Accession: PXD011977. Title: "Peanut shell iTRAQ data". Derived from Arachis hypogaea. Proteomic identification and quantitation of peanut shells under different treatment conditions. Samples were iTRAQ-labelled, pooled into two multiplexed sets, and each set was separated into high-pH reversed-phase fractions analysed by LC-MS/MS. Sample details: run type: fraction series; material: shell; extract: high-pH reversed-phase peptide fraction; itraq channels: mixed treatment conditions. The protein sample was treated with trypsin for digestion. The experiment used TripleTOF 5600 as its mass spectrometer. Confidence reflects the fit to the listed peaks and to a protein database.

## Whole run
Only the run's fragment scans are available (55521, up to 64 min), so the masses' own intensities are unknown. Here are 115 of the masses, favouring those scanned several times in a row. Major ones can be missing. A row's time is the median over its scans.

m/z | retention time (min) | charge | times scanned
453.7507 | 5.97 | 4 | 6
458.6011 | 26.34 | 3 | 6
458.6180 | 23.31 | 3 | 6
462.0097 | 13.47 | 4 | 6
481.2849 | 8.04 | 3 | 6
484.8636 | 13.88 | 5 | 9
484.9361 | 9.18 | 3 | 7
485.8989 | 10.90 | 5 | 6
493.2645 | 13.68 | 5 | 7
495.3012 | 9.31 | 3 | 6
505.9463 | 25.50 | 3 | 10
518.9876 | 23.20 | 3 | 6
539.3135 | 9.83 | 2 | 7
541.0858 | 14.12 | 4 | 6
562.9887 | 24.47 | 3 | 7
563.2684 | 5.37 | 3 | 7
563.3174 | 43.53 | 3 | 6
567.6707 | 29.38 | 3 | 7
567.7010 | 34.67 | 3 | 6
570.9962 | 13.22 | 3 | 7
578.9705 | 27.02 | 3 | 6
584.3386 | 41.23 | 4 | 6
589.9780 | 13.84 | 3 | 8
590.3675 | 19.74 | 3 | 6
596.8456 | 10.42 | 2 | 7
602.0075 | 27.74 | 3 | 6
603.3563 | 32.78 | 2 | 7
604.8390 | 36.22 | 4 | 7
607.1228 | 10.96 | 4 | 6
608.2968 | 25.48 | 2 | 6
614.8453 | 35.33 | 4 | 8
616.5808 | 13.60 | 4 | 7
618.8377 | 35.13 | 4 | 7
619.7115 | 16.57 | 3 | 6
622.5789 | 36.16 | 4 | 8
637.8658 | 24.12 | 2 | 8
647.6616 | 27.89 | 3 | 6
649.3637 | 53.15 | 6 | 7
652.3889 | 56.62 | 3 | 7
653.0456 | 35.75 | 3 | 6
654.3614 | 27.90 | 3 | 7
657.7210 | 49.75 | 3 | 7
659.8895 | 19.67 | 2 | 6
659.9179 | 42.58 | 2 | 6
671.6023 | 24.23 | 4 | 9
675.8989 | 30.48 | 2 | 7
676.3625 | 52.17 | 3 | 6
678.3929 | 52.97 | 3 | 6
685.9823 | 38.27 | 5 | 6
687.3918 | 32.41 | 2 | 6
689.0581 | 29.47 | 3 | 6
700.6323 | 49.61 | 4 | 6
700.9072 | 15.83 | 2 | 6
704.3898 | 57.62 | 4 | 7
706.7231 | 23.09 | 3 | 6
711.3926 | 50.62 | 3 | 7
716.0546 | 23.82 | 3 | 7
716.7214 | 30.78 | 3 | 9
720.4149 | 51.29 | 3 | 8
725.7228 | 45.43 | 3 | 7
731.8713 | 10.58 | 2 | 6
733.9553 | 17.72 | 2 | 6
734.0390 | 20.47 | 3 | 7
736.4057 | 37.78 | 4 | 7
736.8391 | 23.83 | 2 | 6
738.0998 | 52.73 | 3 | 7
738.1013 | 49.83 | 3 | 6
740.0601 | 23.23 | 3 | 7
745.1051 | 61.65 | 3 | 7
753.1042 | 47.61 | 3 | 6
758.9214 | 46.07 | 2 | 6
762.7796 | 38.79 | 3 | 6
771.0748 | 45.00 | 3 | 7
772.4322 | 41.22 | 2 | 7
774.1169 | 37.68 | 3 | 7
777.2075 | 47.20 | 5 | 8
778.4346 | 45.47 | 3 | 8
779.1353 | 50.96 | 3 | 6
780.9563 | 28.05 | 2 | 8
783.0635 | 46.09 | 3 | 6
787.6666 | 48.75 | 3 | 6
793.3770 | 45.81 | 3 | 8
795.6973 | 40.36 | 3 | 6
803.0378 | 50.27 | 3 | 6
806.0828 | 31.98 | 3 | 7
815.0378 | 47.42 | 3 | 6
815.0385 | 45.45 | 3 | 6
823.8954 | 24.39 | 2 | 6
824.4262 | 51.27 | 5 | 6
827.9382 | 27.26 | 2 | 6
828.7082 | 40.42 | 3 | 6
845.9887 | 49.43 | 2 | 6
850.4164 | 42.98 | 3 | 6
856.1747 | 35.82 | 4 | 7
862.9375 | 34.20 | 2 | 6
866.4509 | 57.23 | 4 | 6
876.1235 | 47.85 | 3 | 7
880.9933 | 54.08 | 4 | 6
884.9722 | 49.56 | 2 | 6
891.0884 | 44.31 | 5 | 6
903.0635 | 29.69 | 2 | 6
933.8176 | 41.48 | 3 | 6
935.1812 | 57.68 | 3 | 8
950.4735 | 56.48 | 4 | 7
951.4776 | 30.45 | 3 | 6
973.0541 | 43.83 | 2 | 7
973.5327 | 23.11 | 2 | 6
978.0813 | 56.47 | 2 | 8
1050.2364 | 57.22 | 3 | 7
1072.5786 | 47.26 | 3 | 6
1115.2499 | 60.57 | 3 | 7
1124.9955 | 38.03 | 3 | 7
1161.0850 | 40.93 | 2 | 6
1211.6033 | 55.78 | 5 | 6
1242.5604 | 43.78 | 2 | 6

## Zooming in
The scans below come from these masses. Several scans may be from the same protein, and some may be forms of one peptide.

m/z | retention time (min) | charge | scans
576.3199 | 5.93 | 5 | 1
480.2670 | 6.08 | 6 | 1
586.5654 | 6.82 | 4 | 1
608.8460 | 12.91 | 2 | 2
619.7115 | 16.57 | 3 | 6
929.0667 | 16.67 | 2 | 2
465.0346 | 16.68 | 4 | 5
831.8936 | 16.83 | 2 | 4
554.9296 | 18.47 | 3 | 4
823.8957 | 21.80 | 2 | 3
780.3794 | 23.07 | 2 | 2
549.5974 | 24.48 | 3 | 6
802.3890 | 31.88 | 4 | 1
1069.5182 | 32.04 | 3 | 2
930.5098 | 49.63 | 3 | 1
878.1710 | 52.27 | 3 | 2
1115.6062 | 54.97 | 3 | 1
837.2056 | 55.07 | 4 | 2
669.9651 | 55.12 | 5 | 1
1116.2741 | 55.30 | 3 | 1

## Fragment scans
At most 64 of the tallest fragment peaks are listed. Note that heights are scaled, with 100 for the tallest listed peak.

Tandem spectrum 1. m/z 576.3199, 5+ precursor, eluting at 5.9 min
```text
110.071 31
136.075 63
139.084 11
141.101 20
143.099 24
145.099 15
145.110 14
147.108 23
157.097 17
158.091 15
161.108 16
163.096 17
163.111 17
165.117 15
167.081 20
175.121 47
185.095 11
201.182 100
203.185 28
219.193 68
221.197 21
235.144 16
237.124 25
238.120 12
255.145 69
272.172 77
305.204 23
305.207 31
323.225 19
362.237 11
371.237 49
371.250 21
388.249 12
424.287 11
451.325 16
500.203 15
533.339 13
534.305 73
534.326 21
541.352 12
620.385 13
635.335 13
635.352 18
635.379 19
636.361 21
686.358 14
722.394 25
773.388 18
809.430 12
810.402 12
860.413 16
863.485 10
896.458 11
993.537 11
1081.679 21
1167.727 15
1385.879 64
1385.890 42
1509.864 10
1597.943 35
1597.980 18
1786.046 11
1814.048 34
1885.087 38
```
Fragment ions: immonium Y 136.075 | y1-NH3+ 158.091 | y1+ 175.121 | y2-NH3+ 255.145 | y2+ 272.172 | y3+ 371.237 | b3+++ 424.287 | internal PN[Deamidated]SEA 500.203 | y4+ 534.305 | y5+ 635.352 | y6+ 722.394 | y7+ 809.430 | y8+ 896.458 | b4+ 1385.890 | b6+ 1597.980 | a8+ 1786.046 | b8+ 1814.048 | b9+ 1885.087
Match: [iTRAQ8plex]-TK[iTRAQ8plex]K[iTRAQ8plex]DPN[Deamidated]SEAPSSSTYVPR
Confidence: high
Protein: Lipoxygenase (DS421_19g647410, A0A6B9V5K7)

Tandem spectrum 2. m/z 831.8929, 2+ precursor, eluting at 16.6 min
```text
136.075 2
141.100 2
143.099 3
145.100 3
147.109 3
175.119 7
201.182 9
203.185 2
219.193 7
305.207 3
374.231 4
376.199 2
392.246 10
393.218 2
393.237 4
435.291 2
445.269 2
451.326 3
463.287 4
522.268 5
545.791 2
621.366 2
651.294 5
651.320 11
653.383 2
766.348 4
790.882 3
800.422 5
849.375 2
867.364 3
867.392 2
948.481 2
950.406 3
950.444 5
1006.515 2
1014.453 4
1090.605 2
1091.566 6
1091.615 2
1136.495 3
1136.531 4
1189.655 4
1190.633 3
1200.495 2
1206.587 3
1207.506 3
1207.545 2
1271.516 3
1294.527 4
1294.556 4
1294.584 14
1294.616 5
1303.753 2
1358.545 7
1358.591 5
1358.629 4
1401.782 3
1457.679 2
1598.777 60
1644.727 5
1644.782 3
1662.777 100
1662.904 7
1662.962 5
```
Fragment ions: y1+ 175.119 | y3-NH3+ 376.199 | b1+ 392.246 | y3+ 393.218 | a2+ 435.291 | b2-H2O+ 445.269 | b2+ 463.287 | y4+ 522.268 | a3+ 621.366 | y5+ 651.320 | y6+ 766.348 | y7-H2O+ 849.375 | y7+ 867.392 | b6-CH4SO+ 948.481 | y9+ 1200.495 | y10-CH4SO+ 1207.545 | y10+ 1271.516 | p+ 1662.777
Match: [iTRAQ8plex]-SAWM[Oxidation]TDEEFAR
Confidence: high
Protein: Lipoxygenase (DS421_19g647410, A0A6B9V5K7)

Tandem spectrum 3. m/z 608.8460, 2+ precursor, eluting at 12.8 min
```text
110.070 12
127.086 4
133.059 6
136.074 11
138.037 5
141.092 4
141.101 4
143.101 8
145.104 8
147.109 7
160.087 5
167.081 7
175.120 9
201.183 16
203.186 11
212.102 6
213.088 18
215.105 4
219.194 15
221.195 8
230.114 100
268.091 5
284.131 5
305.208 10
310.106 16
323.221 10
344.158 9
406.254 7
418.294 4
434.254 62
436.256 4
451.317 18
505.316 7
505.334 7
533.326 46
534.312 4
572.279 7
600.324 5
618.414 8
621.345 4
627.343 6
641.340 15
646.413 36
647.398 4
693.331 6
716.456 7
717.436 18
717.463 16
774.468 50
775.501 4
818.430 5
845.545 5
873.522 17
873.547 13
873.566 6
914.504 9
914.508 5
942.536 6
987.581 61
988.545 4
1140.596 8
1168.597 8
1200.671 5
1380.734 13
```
Fragment ions: y1+ 133.059 | y2-H2O+ 212.102 | y2-NH3+ 213.088 | y2+ 230.114 | y3+ 344.158 | a1+ 406.254 | b1+ 434.254 | a2+ 505.334 | b2+ 533.326 | p-NH3++ 600.324 | a3+ 618.414 | b3+ 646.413 | b4+ 717.436 | b5+ 774.468 | a6+ 845.545 | b6+ 873.547 | b7+ 987.581
Match: [iTRAQ8plex]-EVIAGVNPN
Confidence: very high
Protein: Lipoxygenase (DS421_19g647410, A0A6B9V5K7)

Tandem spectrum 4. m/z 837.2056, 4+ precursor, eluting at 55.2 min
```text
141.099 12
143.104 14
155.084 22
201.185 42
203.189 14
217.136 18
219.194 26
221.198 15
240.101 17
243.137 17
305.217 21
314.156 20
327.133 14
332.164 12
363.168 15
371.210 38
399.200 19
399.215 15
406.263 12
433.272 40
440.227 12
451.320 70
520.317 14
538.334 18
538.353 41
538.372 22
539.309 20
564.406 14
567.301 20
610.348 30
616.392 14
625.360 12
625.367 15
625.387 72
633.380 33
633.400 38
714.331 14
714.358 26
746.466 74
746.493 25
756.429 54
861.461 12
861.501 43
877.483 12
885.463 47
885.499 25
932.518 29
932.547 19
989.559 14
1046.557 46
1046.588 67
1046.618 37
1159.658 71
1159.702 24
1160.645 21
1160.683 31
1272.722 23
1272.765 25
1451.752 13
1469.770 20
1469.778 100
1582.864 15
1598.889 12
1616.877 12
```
Fragment ions: internal IE 243.137 | internal PFS 332.164 | internal QSF 363.168 | b1+ 433.272 | y1+ 451.320 | y2+ 538.353 | y3+ 625.387 | b3+ 633.380 | b4+ 746.466 | y4+ 756.429 | b5+ 861.501 | y5+ 885.463 | b6+ 932.547 | b7+ 989.559 | b8+ 1046.588 | b9+ 1159.658 | b10+ 1272.765 | y11-H2O+ 1451.752 | y11+ 1469.770 | y12+ 1582.864 | b13-H2O+ 1598.889 | b13+ 1616.877
Match: [iTRAQ8plex]-QSLIN[Deamidated]AGGIIEQSFLPGPFSVEMSSK[iTRAQ8plex]
Confidence: very high
Protein: a variant or close relative of Lipoxygenase (DS421_19g647410, A0A6B9V5K7)

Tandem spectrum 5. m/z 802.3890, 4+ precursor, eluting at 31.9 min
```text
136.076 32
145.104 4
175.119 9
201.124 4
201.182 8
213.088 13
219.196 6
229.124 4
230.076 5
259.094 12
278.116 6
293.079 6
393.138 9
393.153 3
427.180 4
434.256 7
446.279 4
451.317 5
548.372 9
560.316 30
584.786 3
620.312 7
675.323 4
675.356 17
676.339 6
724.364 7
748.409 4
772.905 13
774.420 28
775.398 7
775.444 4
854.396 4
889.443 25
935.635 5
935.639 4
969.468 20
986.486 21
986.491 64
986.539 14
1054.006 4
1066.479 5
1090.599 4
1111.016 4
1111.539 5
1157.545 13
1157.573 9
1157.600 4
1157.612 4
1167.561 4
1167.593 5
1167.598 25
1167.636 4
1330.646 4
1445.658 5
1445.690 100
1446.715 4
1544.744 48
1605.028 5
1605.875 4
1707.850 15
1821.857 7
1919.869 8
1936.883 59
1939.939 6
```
Fragment ions: immonium Y 136.076 | y1+ 175.119 | internal SL 201.124 | internal PD 213.088 | internal ND 230.076 | internal YN 278.116 | internal YND 393.138 | internal PDVD 427.180 | b1+ 434.256 | y4+ 446.279 | y5+ 560.316 | b3+ 620.312 | y7+ 774.420 | b11++ 854.396 | y8+ 889.443 | y9-NH3+ 969.468 | y9+ 986.491 | b15++ 1054.006 | b16++ 1111.016 | y11+ 1157.545 | b7+ 1167.593 | b8+ 1330.646 | b9+ 1445.690 | b10+ 1544.744 | b11+ 1707.850 | b12+ 1821.857 | b13-NH3+ 1919.869 | b13+ 1936.883
Match: [iTRAQ8plex]-EADRIYDYDVYNDLGNPDVDNSLAR
Confidence: very high
Protein: Lipoxygenase (DS421_19g647410, A0A6B9V5K7)

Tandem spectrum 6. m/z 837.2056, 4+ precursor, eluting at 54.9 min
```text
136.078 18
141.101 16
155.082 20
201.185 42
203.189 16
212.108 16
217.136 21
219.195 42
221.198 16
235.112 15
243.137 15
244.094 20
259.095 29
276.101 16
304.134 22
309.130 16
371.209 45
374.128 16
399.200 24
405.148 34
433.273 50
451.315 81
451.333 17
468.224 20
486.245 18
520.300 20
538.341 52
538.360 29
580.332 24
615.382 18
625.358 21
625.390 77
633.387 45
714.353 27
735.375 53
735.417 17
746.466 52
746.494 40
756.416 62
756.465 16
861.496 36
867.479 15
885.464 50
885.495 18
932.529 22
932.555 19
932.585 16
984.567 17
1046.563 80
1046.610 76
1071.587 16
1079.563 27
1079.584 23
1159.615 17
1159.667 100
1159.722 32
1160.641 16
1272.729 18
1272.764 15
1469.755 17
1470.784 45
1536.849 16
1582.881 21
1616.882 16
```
The same precursor as scan 4 and at about the same time. Shared peaks include that scan's b10+, b13+, y1+, y2+, y3+, y4+, y5+ and y11+.
Fragment ions: internal PG 155.082 | internal PGPF 399.200 | b1+ 433.273 | y1+ 451.315 | b2+ 520.300 | y2+ 538.341 | b3-H2O+ 615.382 | y3+ 625.390 | b3+ 633.387 | y11++ 735.375 | b4+ 746.466 | y4+ 756.416 | b5+ 861.496 | y5+ 885.464 | b6+ 932.529 | b8+ 1046.563 | y7+ 1071.587 | b9+ 1159.667 | b10+ 1272.764 | y11+ 1469.755 | b13+ 1616.882
Match: [iTRAQ8plex]-QSLIN[Deamidated]AGGIIEQSFLPGPFSVEMSSK[iTRAQ8plex]
Confidence: very high
Protein: a variant or close relative of Lipoxygenase (DS421_19g647410, A0A6B9V5K7)

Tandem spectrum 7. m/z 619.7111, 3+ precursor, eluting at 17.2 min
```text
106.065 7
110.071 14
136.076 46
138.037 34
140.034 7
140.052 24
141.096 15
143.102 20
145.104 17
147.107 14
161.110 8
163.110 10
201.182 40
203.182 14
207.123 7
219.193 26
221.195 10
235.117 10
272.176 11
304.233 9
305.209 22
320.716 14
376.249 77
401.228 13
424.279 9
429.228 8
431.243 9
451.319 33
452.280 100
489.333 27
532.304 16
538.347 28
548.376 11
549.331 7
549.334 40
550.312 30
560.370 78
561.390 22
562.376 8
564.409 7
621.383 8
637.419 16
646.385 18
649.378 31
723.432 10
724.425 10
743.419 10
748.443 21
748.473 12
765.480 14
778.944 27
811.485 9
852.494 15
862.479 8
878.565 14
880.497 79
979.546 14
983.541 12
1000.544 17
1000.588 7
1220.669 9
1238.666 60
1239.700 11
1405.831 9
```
Fragment ions: immonium H 110.071 | a1+ 424.279 | internal PPHV 431.243 | y1+ 451.319 | b1+ 452.280 | y2+ 538.347 | b2+ 549.334 | y3+ 637.419 | b3+ 646.385 | y4-NH3+ 748.443 | y4+ 765.480 | b5-H2O+ 862.479 | y5+ 878.565 | b5+ 880.497 | y10+ 1405.831
Match: [iTRAQ8plex]-FPPPHVIQVSK[iTRAQ8plex]
Confidence: very high
Protein: Lipoxygenase (DS421_19g647410, A0A6B9V5K7)

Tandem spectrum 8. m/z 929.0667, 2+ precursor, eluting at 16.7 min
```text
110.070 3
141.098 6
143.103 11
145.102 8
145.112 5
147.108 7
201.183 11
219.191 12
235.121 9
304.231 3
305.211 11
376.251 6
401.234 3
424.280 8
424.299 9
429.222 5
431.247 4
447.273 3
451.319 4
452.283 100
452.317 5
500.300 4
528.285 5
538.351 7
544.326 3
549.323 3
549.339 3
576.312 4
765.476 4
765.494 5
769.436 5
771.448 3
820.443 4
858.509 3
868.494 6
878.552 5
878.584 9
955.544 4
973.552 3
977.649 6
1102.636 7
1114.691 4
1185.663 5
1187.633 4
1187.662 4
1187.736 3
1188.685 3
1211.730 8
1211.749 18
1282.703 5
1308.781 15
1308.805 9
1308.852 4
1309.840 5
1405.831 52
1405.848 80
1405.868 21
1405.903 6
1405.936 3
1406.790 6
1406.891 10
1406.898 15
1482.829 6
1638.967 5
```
The same neutral mass as scan 7, at another charge. Shared peaks include scan 7's b1+, b2+, y1+, y2+, y4+, y5+ and y10+.
Fragment ions: immonium H 110.070 | internal PH 235.121 | whole tag 305.211 | a1+ 424.280 | internal PPPH 429.222 | internal PHVI 447.273 | y1+ 451.319 | b1+ 452.283 | y2+ 538.351 | internal PPHVI 544.326 | b2+ 549.339 | y4+ 765.476 | y5+ 878.552 | y7+ 1114.691 | y8+ 1211.749 | y9+ 1308.805 | y10+ 1405.848 | b10+ 1406.790
Match: [iTRAQ8plex]-FPPPHVIQVSK[iTRAQ8plex]
Confidence: very high
Protein: Lipoxygenase (DS421_19g647410, A0A6B9V5K7)

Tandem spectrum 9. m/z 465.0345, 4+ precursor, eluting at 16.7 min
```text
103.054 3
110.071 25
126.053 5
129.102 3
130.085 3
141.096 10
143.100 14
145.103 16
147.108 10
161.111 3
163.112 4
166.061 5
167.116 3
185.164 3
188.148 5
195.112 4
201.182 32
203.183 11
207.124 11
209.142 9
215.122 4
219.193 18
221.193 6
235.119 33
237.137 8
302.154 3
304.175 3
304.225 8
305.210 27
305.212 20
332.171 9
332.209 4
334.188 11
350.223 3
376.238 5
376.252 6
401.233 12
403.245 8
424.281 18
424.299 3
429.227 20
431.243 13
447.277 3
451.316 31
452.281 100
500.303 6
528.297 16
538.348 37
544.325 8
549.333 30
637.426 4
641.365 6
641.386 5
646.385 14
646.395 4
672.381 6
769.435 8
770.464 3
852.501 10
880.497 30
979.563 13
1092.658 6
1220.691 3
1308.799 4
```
The same neutral mass as scan 7, at another charge. Recurring here: scan 7's b1+, b2+, b3+, b5+, y1+, y2+ and y3+.
Fragment ions: immonium H 110.071 | internal PP-CO 167.116 | internal PP 195.112 | internal PH-CO 207.124 | internal PH 235.119 | whole tag 305.212 | internal PPH 332.171 | internal PHV 334.188 | a1+ 424.281 | internal PPPH 429.227 | y1+ 451.316 | b1+ 452.281 | y2+ 538.348 | internal PPHVI 544.325 | b2+ 549.333 | y3+ 637.426 | b3+ 646.385 | internal PPHVIQ 672.381 | a5+ 852.501 | b5+ 880.497 | b6+ 979.563 | b7+ 1092.658 | b8+ 1220.691 | y9+ 1308.799
Match: [iTRAQ8plex]-FPPPHVIQVSK[iTRAQ8plex]
Confidence: very high
Protein: Lipoxygenase (DS421_19g647410, A0A6B9V5K7)

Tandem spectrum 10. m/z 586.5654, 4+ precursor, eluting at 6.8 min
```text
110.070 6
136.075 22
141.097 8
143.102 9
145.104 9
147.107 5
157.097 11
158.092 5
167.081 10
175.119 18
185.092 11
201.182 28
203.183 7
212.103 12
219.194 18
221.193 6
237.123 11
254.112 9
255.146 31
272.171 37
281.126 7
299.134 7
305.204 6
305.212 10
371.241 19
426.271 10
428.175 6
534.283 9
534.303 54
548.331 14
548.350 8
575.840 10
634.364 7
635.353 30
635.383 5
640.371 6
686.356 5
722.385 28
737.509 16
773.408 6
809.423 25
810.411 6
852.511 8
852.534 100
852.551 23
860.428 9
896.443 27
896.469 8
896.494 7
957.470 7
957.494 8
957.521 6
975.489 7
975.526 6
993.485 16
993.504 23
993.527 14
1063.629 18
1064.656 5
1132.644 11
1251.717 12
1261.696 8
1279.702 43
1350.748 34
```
Relative to scan 1, the neutral mass is about 534.33 Da lighter. The peaks in common include that scan's y1+, y2+, y3+, y4+, y5+, y6+, y7+ and y8+. Moved by the same mass: that scan's b6+ to 1063.629 (b4+ here), b8+ to 1279.702 (b6+ here), b9+ to 1350.748 (b7+ here).
Fragment ions: immonium Y 136.075 | internal PS-CO 157.097 | y1-NH3+ 158.092 | internal PS-H2O 167.081 | y1+ 175.119 | internal PS 185.092 | internal PN 212.103 | y2-NH3+ 255.146 | y2+ 272.171 | internal PNS-H2O 281.126 | internal PNS 299.134 | whole tag 305.212 | y3+ 371.241 | internal PNSE 428.175 | y4+ 534.303 | b5++ 575.840 | y5+ 635.353 | b6++ 640.371 | y6+ 722.385 | b1+ 737.509 | y7+ 809.423 | b2+ 852.534 | y8+ 896.443 | b12-H2O++ 896.469 | y9-H2O+ 975.489 | y9+ 993.504 | b4+ 1063.629 | b5-H2O+ 1132.644 | a6+ 1251.717 | b6-H2O+ 1261.696 | b6+ 1279.702 | b7+ 1350.748
Match: [iTRAQ8plex]-K[iTRAQ8plex]DPNSEAPSSSTYVPR
Confidence: very high
Protein: Lipoxygenase (DS421_19g647410, A0A6B9V5K7)

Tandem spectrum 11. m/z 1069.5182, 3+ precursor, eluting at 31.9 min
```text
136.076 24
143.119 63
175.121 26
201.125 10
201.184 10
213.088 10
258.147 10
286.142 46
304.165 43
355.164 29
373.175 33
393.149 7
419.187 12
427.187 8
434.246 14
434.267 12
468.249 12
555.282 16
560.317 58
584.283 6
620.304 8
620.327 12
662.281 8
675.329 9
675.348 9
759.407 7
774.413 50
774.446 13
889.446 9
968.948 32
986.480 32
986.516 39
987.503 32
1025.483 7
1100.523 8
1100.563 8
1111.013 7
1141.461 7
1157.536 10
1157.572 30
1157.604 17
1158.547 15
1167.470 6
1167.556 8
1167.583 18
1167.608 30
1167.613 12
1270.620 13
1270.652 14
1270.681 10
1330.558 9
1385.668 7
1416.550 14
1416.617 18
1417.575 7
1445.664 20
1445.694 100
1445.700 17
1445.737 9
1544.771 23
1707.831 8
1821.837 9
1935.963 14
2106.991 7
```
Same neutral mass as scan 5, in a different charge state and at about the same time. Shared peaks include scan 5's b11+, b12+, b16++, y1+, y5+, y7+, y8+ and y9+.
Fragment ions: immonium Y 136.076 | y1+ 175.121 | internal SL 201.125 | internal PD 213.088 | internal DLG 286.142 | internal PDVD 427.187 | y5+ 560.317 | b3+ 620.327 | y6+ 675.348 | b4-NH3+ 759.407 | y7+ 774.413 | y8+ 889.446 | b13++ 968.948 | y9+ 986.480 | b14++ 1025.483 | y10+ 1100.523 | b16++ 1111.013 | y11+ 1157.572 | b7+ 1167.583 | y12+ 1270.652 | y13+ 1385.668 | b9+ 1445.694 | b10+ 1544.771 | b11+ 1707.831 | b12+ 1821.837 | b15+ 2106.991
Match: [iTRAQ8plex]-EADRIYDYDVYNDLGNPDVDNSLAR
Confidence: very high
Protein: Lipoxygenase (DS421_19g647410, A0A6B9V5K7)

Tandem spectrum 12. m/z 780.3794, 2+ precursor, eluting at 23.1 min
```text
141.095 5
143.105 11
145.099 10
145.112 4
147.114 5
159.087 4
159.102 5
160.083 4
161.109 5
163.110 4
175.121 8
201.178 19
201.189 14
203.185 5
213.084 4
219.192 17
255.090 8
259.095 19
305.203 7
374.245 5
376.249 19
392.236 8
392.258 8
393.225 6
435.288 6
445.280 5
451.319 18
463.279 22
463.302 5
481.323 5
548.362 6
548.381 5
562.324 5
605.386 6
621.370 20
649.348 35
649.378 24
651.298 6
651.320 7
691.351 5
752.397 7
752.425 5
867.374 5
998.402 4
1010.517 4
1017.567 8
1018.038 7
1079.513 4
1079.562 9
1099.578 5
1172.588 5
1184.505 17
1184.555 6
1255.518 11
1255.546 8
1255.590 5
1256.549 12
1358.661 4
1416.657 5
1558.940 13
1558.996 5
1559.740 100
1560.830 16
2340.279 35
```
Compared with scan 2, the neutral mass is about 103.03 Da lighter. Shared peaks include scan 2's y1+, y3+, y5+ and y7+.
Fragment ions: y1+ 175.121 | b1+ 376.249 | y3+ 393.225 | b2+ 562.324 | y5+ 651.320 | y7+ 867.374 | y9+ 1184.505 | p+ 1559.740
Match: [iTRAQ8plex]-AWMTDEEFAR
Confidence: moderate
Protein: Lipoxygenase (DS421_19g647410, A0A6B9V5K7), if the peptide is right

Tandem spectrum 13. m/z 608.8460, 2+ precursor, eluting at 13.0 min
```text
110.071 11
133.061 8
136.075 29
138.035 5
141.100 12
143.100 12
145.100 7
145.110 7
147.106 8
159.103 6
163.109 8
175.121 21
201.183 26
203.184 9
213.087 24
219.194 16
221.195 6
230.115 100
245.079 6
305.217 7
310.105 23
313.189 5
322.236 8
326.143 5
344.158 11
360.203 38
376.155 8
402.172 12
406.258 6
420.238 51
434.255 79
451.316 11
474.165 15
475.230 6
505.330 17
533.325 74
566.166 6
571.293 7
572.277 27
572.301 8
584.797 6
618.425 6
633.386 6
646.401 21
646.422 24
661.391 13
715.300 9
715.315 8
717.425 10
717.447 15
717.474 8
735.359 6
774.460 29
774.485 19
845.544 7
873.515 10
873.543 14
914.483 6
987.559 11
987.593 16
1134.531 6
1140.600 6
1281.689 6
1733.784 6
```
Same precursor as scan 3 and at about the same time. Shared peaks include that scan's b3+, b4+, b5+, b6+, b7+, y1+, y2+ and y3+.
Fragment ions: y1+ 133.061 | y2-NH3+ 213.087 | y2+ 230.115 | y3+ 344.158 | a1+ 406.258 | b1+ 434.255 | a2+ 505.330 | b2+ 533.325 | y6+ 571.293 | a3+ 618.425 | b3+ 646.401 | b4+ 717.447 | b5+ 774.460 | a6+ 845.544 | b6+ 873.543 | b7+ 987.593
Match: [iTRAQ8plex]-EVIAGVNPN
Confidence: very high
Protein: Lipoxygenase (DS421_19g647410, A0A6B9V5K7)

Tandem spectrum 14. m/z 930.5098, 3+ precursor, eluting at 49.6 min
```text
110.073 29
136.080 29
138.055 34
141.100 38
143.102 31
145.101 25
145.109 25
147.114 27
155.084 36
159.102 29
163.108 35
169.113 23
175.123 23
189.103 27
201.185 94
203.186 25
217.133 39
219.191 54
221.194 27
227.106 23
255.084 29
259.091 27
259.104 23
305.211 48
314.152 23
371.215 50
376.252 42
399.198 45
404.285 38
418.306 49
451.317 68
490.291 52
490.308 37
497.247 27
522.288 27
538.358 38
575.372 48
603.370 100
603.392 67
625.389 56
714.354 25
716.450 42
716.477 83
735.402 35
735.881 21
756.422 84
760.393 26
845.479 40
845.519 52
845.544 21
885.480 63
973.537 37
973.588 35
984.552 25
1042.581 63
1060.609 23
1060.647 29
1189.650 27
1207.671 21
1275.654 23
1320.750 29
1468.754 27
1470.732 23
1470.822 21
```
Compared with scan 4, this peptide measures about 556.29 Da lighter. Recurring here: scan 4's y1+, y2+, y3+, y4+ and y5+. Shifted by that mass: that scan's b6+ to 376.252 (b1+ here), b8+ to 490.291 (b3+ here), b9+ to 603.370 (b4+ here), b13+ to 1060.609 (b8+ here).
Fragment ions: b1+ 376.252 | y1+ 451.317 | b3+ 490.291 | y2+ 538.358 | b4+ 603.370 | y3+ 625.389 | b5+ 716.450 | y11++ 735.402 | y4+ 756.422 | b6+ 845.519 | y5+ 885.480 | y6+ 984.552 | b8-H2O+ 1042.581 | b8+ 1060.609 | b9-H2O+ 1189.650 | b9+ 1207.671 | b10+ 1320.750
Match: [iTRAQ8plex]-AGGIIEQSFLPGPFSVEMSSK[iTRAQ8plex]
Confidence: very high
Protein: a variant or close relative of Lipoxygenase (DS421_19g647410, A0A6B9V5K7)

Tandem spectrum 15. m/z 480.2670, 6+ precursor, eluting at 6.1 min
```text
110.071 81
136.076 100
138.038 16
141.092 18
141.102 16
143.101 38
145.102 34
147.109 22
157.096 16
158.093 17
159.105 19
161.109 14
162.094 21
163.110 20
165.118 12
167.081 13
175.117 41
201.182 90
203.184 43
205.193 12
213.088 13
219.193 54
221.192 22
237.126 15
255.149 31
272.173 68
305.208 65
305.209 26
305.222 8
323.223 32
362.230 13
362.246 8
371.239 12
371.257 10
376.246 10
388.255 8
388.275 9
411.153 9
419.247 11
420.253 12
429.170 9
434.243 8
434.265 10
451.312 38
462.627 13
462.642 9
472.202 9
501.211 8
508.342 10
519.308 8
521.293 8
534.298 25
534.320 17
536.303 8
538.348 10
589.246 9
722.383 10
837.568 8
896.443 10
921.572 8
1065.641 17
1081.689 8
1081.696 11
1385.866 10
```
Relative to scan 1, this peptide measures about 1.00 Da lighter. Recurring here: scan 1's b4+, y1+, y2+, y3+, y4+, y6+ and y8+.
Fragment ions: immonium Y 136.076 | y1-NH3+ 158.093 | y1+ 175.117 | y2-NH3+ 255.149 | y2+ 272.173 | whole tag 305.209 | y3+ 371.239 | b4+++ 462.627 | y4+ 534.298 | y6+ 722.383 | y8+ 896.443 | b4+ 1385.866
Match: [iTRAQ8plex]-TK[iTRAQ8plex]K[iTRAQ8plex]DPNSEAPSSSTYVPR
Confidence: high
Protein: Lipoxygenase (DS421_19g647410, A0A6B9V5K7)

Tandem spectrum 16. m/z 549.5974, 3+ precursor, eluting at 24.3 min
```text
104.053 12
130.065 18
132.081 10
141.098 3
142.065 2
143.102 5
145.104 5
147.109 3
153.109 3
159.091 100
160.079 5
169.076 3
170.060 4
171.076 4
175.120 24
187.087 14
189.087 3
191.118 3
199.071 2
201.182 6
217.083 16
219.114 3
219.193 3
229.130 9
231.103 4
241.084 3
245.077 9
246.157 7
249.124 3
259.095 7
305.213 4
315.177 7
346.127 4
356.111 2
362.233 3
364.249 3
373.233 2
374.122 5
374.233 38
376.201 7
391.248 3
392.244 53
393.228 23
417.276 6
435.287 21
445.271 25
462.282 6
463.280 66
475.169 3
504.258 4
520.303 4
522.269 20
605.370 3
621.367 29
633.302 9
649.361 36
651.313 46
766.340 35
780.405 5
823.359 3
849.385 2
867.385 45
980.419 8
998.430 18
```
Against scan 2, this peptide measures about 16.00 Da lighter. The peaks in common include that scan's b1+, b2+, y1+, y3+, y4+, y5+, y6+ and y7+.
Fragment ions: immonium M 104.053 | immonium W 159.091 | y1+ 175.120 | internal TD-CO 189.087 | internal FA-CO 191.118 | internal TD-H2O 199.071 | internal TD 217.083 | internal FA 219.114 | y2-NH3+ 229.130 | internal EE-H2O 241.084 | internal DE 245.077 | y2+ 246.157 | internal EE 259.095 | whole tag 305.213 | internal TDE 346.127 | internal DEE-H2O 356.111 | a1+ 364.249 | internal DEE 374.122 | y3-NH3+ 376.201 | b1+ 392.244 | y3+ 393.228 | a2+ 435.287 | b2-H2O+ 445.271 | b2+ 463.280 | internal TDEE 475.169 | y4-H2O+ 504.258 | y4+ 522.269 | a3+ 621.367 | y5-H2O+ 633.302 | b3+ 649.361 | y5+ 651.313 | y6+ 766.340 | b4+ 780.405 | y7-H2O+ 849.385 | y7+ 867.385 | y8-H2O+ 980.419 | y8+ 998.430
Match: [iTRAQ8plex]-SAWMTDEEFAR
Confidence: very high
Protein: Lipoxygenase (DS421_19g647410, A0A6B9V5K7)

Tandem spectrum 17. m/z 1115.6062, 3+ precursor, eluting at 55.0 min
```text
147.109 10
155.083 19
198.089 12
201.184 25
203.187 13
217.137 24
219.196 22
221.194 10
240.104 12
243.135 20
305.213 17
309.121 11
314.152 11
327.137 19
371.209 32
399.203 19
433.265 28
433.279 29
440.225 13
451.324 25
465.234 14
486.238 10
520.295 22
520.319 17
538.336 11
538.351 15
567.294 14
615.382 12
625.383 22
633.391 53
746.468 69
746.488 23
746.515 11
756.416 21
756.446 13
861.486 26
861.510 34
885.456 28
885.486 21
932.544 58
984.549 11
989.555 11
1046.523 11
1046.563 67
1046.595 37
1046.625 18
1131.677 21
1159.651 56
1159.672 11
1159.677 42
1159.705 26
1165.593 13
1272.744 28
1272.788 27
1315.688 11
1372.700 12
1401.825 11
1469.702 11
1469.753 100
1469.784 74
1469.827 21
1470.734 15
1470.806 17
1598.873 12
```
Against scan 4, the neutral mass is about 1.00 Da lighter. Recurring here: scan 4's b3+, b4+, y1+, y2+, y3+, y4+, y5+ and y11+.
Fragment ions: whole tag 305.213 | internal PGPF 399.203 | b1+ 433.265 | y1+ 451.324 | b2+ 520.295 | y2+ 538.351 | b3-H2O+ 615.382 | y3+ 625.383 | b3+ 633.391 | b4+ 746.468 | y4+ 756.416 | y5+ 885.456 | y6+ 984.549 | y9+ 1315.688 | y10+ 1372.700 | y11+ 1469.753 | b13-NH3+ 1598.873
Match: [iTRAQ8plex]-QSLINAGGIIEQSFLPGPFSVEMSSK[iTRAQ8plex]
Confidence: very high
Protein: a variant or close relative of Lipoxygenase (DS421_19g647410, A0A6B9V5K7)

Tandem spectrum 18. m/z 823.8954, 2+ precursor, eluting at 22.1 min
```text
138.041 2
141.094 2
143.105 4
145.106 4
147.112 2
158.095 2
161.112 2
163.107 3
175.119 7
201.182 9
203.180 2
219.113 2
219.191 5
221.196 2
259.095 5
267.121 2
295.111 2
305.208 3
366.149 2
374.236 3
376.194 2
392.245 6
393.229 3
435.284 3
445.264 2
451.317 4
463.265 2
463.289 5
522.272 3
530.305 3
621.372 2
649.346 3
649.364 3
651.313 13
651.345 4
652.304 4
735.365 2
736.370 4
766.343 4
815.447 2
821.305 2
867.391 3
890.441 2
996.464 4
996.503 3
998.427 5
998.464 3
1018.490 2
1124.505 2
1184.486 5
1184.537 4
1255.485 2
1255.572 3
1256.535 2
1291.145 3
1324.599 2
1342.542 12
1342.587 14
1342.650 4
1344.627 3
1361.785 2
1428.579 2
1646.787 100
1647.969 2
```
The same neutral mass as scan 16, in a different charge state, but 2 min earlier. Shared peaks include that scan's b3+, y1+, y3+, y4+, y5+, y6+, y7+ and y8+.
Fragment ions: y1-NH3+ 158.095 | y1+ 175.119 | y3-NH3+ 376.194 | b1+ 392.245 | y3+ 393.229 | a2+ 435.284 | b2-H2O+ 445.264 | b2+ 463.289 | y4+ 522.272 | a3+ 621.372 | b3+ 649.364 | y5+ 651.313 | y6+ 766.343 | y7+ 867.391 | b6+ 996.464 | y8+ 998.427 | y9+ 1184.486 | p+ 1646.787
Match: [iTRAQ8plex]-SAWMTDEEFAR
Confidence: very high
Protein: Lipoxygenase (DS421_19g647410, A0A6B9V5K7)

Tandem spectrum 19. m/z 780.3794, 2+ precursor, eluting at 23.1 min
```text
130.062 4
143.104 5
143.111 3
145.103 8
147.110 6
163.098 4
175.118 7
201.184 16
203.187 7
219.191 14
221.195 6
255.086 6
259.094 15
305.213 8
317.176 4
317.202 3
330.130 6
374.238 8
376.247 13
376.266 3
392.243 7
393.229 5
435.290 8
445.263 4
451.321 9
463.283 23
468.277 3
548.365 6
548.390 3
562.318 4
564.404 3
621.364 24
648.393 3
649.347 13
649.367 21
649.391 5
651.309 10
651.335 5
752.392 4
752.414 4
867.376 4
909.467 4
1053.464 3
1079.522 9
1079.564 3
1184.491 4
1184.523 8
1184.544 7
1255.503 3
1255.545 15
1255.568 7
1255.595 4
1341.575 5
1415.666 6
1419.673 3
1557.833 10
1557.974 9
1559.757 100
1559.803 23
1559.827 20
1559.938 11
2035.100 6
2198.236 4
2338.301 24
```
Compared with scan 16, this peptide measures about 87.03 Da lighter. The peaks in common include scan 16's y1+, y3+, y5+ and y7+. Moved by the same mass: scan 16's b2+ to 376.247 (b1+ here).
Fragment ions: y1+ 175.118 | whole tag 305.213 | b1+ 376.247 | y3+ 393.229 | b2+ 562.318 | y5+ 651.309 | y7+ 867.376 | y9+ 1184.491
Match: [iTRAQ8plex]-AWMTDEEFAR
Confidence: moderate
Protein: Lipoxygenase (DS421_19g647410, A0A6B9V5K7), if the peptide is right

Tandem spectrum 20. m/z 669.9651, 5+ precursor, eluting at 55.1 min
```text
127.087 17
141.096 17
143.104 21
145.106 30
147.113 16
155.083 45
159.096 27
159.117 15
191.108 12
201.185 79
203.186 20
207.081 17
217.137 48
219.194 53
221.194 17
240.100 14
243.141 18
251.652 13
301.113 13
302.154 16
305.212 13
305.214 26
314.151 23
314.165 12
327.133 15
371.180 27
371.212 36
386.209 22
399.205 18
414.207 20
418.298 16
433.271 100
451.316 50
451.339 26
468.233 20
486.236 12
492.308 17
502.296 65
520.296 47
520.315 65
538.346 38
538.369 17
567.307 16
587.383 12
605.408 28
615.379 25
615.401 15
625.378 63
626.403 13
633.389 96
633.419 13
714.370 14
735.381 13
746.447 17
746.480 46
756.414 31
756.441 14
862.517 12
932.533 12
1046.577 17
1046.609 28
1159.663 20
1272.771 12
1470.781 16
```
The same neutral mass as scan 4, in a different charge state and at about the same time. Shared peaks include that scan's b6+, b8+, b9+, b10+, y1+, y2+, y3+ and y4+.
Fragment ions: internal N[Deamidated]AGG 301.113 | whole tag 305.212 | internal PGPF 399.205 | b1+ 433.271 | y1+ 451.316 | internal PGPFS 486.236 | a2+ 492.308 | b2-H2O+ 502.296 | b2+ 520.296 | y2+ 538.346 | b3-H2O+ 615.379 | y3+ 625.378 | b3+ 633.389 | y11++ 735.381 | b4+ 746.480 | y4+ 756.414 | b6+ 932.533 | b8+ 1046.577 | b9+ 1159.663 | b10+ 1272.771
Match: [iTRAQ8plex]-QSLIN[Deamidated]AGGIIEQSFLPGPFSVEMSSK[iTRAQ8plex]
Confidence: high
Protein: a variant or close relative of Lipoxygenase (DS421_19g647410, A0A6B9V5K7)

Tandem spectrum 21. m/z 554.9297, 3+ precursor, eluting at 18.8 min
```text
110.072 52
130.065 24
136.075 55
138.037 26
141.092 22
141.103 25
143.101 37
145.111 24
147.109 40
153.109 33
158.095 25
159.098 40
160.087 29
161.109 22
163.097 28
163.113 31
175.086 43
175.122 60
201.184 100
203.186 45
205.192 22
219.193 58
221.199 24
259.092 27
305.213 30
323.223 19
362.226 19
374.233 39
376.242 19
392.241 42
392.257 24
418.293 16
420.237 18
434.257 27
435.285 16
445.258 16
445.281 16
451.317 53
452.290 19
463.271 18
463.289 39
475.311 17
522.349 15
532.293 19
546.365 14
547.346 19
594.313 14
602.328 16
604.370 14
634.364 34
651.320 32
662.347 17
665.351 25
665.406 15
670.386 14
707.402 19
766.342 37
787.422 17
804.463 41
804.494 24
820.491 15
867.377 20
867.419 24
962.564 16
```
The same neutral mass as scan 2, in a different charge state, but 2 min later. Recurring here: that scan's b1+, b2+, y1+, y5+, y6+ and y7+.
Fragment ions: y1-NH3+ 158.095 | y1+ 175.122 | whole tag 305.213 | b1+ 392.241 | a2+ 435.285 | b2-H2O+ 445.281 | b2+ 463.289 | y5+ 651.320 | y6+ 766.342 | y7+ 867.377
Match: [iTRAQ8plex]-SAWM[Oxidation]TDEEFAR
Confidence: moderate
Could also be: [iTRAQ8plex]-SAW[Oxidation]MTDEEFAR (very low)
Protein: Lipoxygenase (DS421_19g647410, A0A6B9V5K7)

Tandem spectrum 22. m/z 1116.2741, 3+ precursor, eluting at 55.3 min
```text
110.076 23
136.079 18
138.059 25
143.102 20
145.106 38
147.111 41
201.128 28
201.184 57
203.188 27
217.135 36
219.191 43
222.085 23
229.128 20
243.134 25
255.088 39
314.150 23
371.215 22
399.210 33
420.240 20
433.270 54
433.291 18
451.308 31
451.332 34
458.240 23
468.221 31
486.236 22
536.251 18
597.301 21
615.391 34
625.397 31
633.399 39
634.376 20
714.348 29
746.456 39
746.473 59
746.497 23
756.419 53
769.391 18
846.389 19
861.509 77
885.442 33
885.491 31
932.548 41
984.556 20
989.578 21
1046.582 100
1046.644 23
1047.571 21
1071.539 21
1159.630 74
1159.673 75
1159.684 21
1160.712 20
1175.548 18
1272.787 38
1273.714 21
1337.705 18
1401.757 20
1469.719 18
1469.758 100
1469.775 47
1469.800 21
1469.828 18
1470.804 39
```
Fragment ions: b1+ 433.270 | internal PGPFS 486.236 | b3+ 633.399 | b4+ 746.473 | y4+ 756.419 | b5+ 861.509 | b6+ 932.548 | b8+ 1046.582 | b9+ 1159.673 | y11+ 1469.758
Match: [iTRAQ8plex]-QSLIN[Deamidated]AGGIIEQSFLPGPFSVEMSSK[iTRAQ8plex] picked at isotope +1
Confidence: moderate
Protein: a variant or close relative of Lipoxygenase (DS421_19g647410, A0A6B9V5K7), if the peptide is right

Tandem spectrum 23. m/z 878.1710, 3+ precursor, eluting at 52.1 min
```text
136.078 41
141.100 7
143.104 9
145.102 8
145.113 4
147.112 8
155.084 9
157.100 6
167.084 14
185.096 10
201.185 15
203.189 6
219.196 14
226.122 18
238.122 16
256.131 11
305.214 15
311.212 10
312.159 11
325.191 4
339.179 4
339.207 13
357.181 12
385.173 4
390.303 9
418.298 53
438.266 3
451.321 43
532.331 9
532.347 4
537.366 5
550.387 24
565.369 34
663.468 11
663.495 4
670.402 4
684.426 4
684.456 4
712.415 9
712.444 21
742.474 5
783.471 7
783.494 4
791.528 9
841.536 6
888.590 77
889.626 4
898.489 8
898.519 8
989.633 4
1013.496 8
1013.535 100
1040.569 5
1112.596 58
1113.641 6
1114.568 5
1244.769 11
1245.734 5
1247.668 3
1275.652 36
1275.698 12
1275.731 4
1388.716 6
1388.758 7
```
Fragment ions: immonium Y 136.078 | internal PG 155.084 | internal PSA 256.131 | whole tag 305.214 | internal PSAT 357.181 | a1+ 390.303 | b1+ 418.298 | y1+ 451.321 | a2+ 537.366 | y2+ 550.387 | b2+ 565.369 | y3+ 663.468 | a3+ 684.426 | b3+ 712.444 | b4+ 783.471 | y5+ 791.528 | y6+ 888.590 | b5+ 898.489 | y7+ 989.633 | b6+ 1013.535 | b7+ 1112.596 | y10+ 1244.769 | a8+ 1247.668 | b8+ 1275.652 | b9+ 1388.758
Match: [iTRAQ8plex]-IFFAN[Deamidated]DVYLPSATPGALVK[iTRAQ8plex]
Confidence: very high
Protein: Lipoxygenase (DS421_19g647410, A0A6B9V5K7)

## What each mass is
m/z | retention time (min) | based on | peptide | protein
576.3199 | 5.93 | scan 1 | [iTRAQ8plex]-TK[iTRAQ8plex]K[iTRAQ8plex]DPN[Deamidated]SEAPSSSTYVPR | Lipoxygenase (A0A6B9V5K7)
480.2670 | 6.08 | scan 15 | [iTRAQ8plex]-TK[iTRAQ8plex]K[iTRAQ8plex]DPNSEAPSSSTYVPR | Lipoxygenase (A0A6B9V5K7)
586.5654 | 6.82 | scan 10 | [iTRAQ8plex]-K[iTRAQ8plex]DPNSEAPSSSTYVPR | Lipoxygenase (A0A6B9V5K7)
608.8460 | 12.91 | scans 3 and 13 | [iTRAQ8plex]-EVIAGVNPN | Lipoxygenase (A0A6B9V5K7)
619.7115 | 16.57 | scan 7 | [iTRAQ8plex]-FPPPHVIQVSK[iTRAQ8plex] | Lipoxygenase (A0A6B9V5K7)
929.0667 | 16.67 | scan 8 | [iTRAQ8plex]-FPPPHVIQVSK[iTRAQ8plex] | Lipoxygenase (A0A6B9V5K7)
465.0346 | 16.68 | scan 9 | [iTRAQ8plex]-FPPPHVIQVSK[iTRAQ8plex] | Lipoxygenase (A0A6B9V5K7)
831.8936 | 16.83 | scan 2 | [iTRAQ8plex]-SAWM[Oxidation]TDEEFAR | Lipoxygenase (A0A6B9V5K7)
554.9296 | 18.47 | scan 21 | [iTRAQ8plex]-SAWM[Oxidation]TDEEFAR (site uncertain) | Lipoxygenase (A0A6B9V5K7)
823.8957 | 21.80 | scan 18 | [iTRAQ8plex]-SAWMTDEEFAR | Lipoxygenase (A0A6B9V5K7)
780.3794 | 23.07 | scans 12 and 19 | [iTRAQ8plex]-AWMTDEEFAR (uncertain) | Lipoxygenase (A0A6B9V5K7), if the peptide is right
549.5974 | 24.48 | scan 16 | [iTRAQ8plex]-SAWMTDEEFAR | Lipoxygenase (A0A6B9V5K7)
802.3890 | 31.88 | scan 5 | [iTRAQ8plex]-EADRIYDYDVYNDLGNPDVDNSLAR | Lipoxygenase (A0A6B9V5K7)
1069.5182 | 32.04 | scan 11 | [iTRAQ8plex]-EADRIYDYDVYNDLGNPDVDNSLAR | Lipoxygenase (A0A6B9V5K7)
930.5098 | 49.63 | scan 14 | [iTRAQ8plex]-AGGIIEQSFLPGPFSVEMSSK[iTRAQ8plex] | a variant or close relative of Lipoxygenase (A0A6B9V5K7)
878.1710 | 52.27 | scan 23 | [iTRAQ8plex]-IFFAN[Deamidated]DVYLPSATPGALVK[iTRAQ8plex] | Lipoxygenase (A0A6B9V5K7)
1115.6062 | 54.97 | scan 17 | [iTRAQ8plex]-QSLINAGGIIEQSFLPGPFSVEMSSK[iTRAQ8plex] | a variant or close relative of Lipoxygenase (A0A6B9V5K7)
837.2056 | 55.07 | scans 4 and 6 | [iTRAQ8plex]-QSLIN[Deamidated]AGGIIEQSFLPGPFSVEMSSK[iTRAQ8plex] | a variant or close relative of Lipoxygenase (A0A6B9V5K7)
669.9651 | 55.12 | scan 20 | [iTRAQ8plex]-QSLIN[Deamidated]AGGIIEQSFLPGPFSVEMSSK[iTRAQ8plex] | a variant or close relative of Lipoxygenase (A0A6B9V5K7)
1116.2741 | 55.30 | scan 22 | [iTRAQ8plex]-QSLIN[Deamidated]AGGIIEQSFLPGPFSVEMSSK[iTRAQ8plex] picked at isotope +1 (uncertain) | a variant or close relative of Lipoxygenase (A0A6B9V5K7), if the peptide is right

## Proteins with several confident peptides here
- Scans 1, 2, 3, 4, 5, 6, 7, 8, 9, 10, 11, 13, 14, 15, 16, 17, 18, 20, 21 and 23: 9 peptides of Lipoxygenase (DS421_19g647410, A0A6B9V5K7) or of its close relatives. Scans 12, 19 and 22 may belong here too.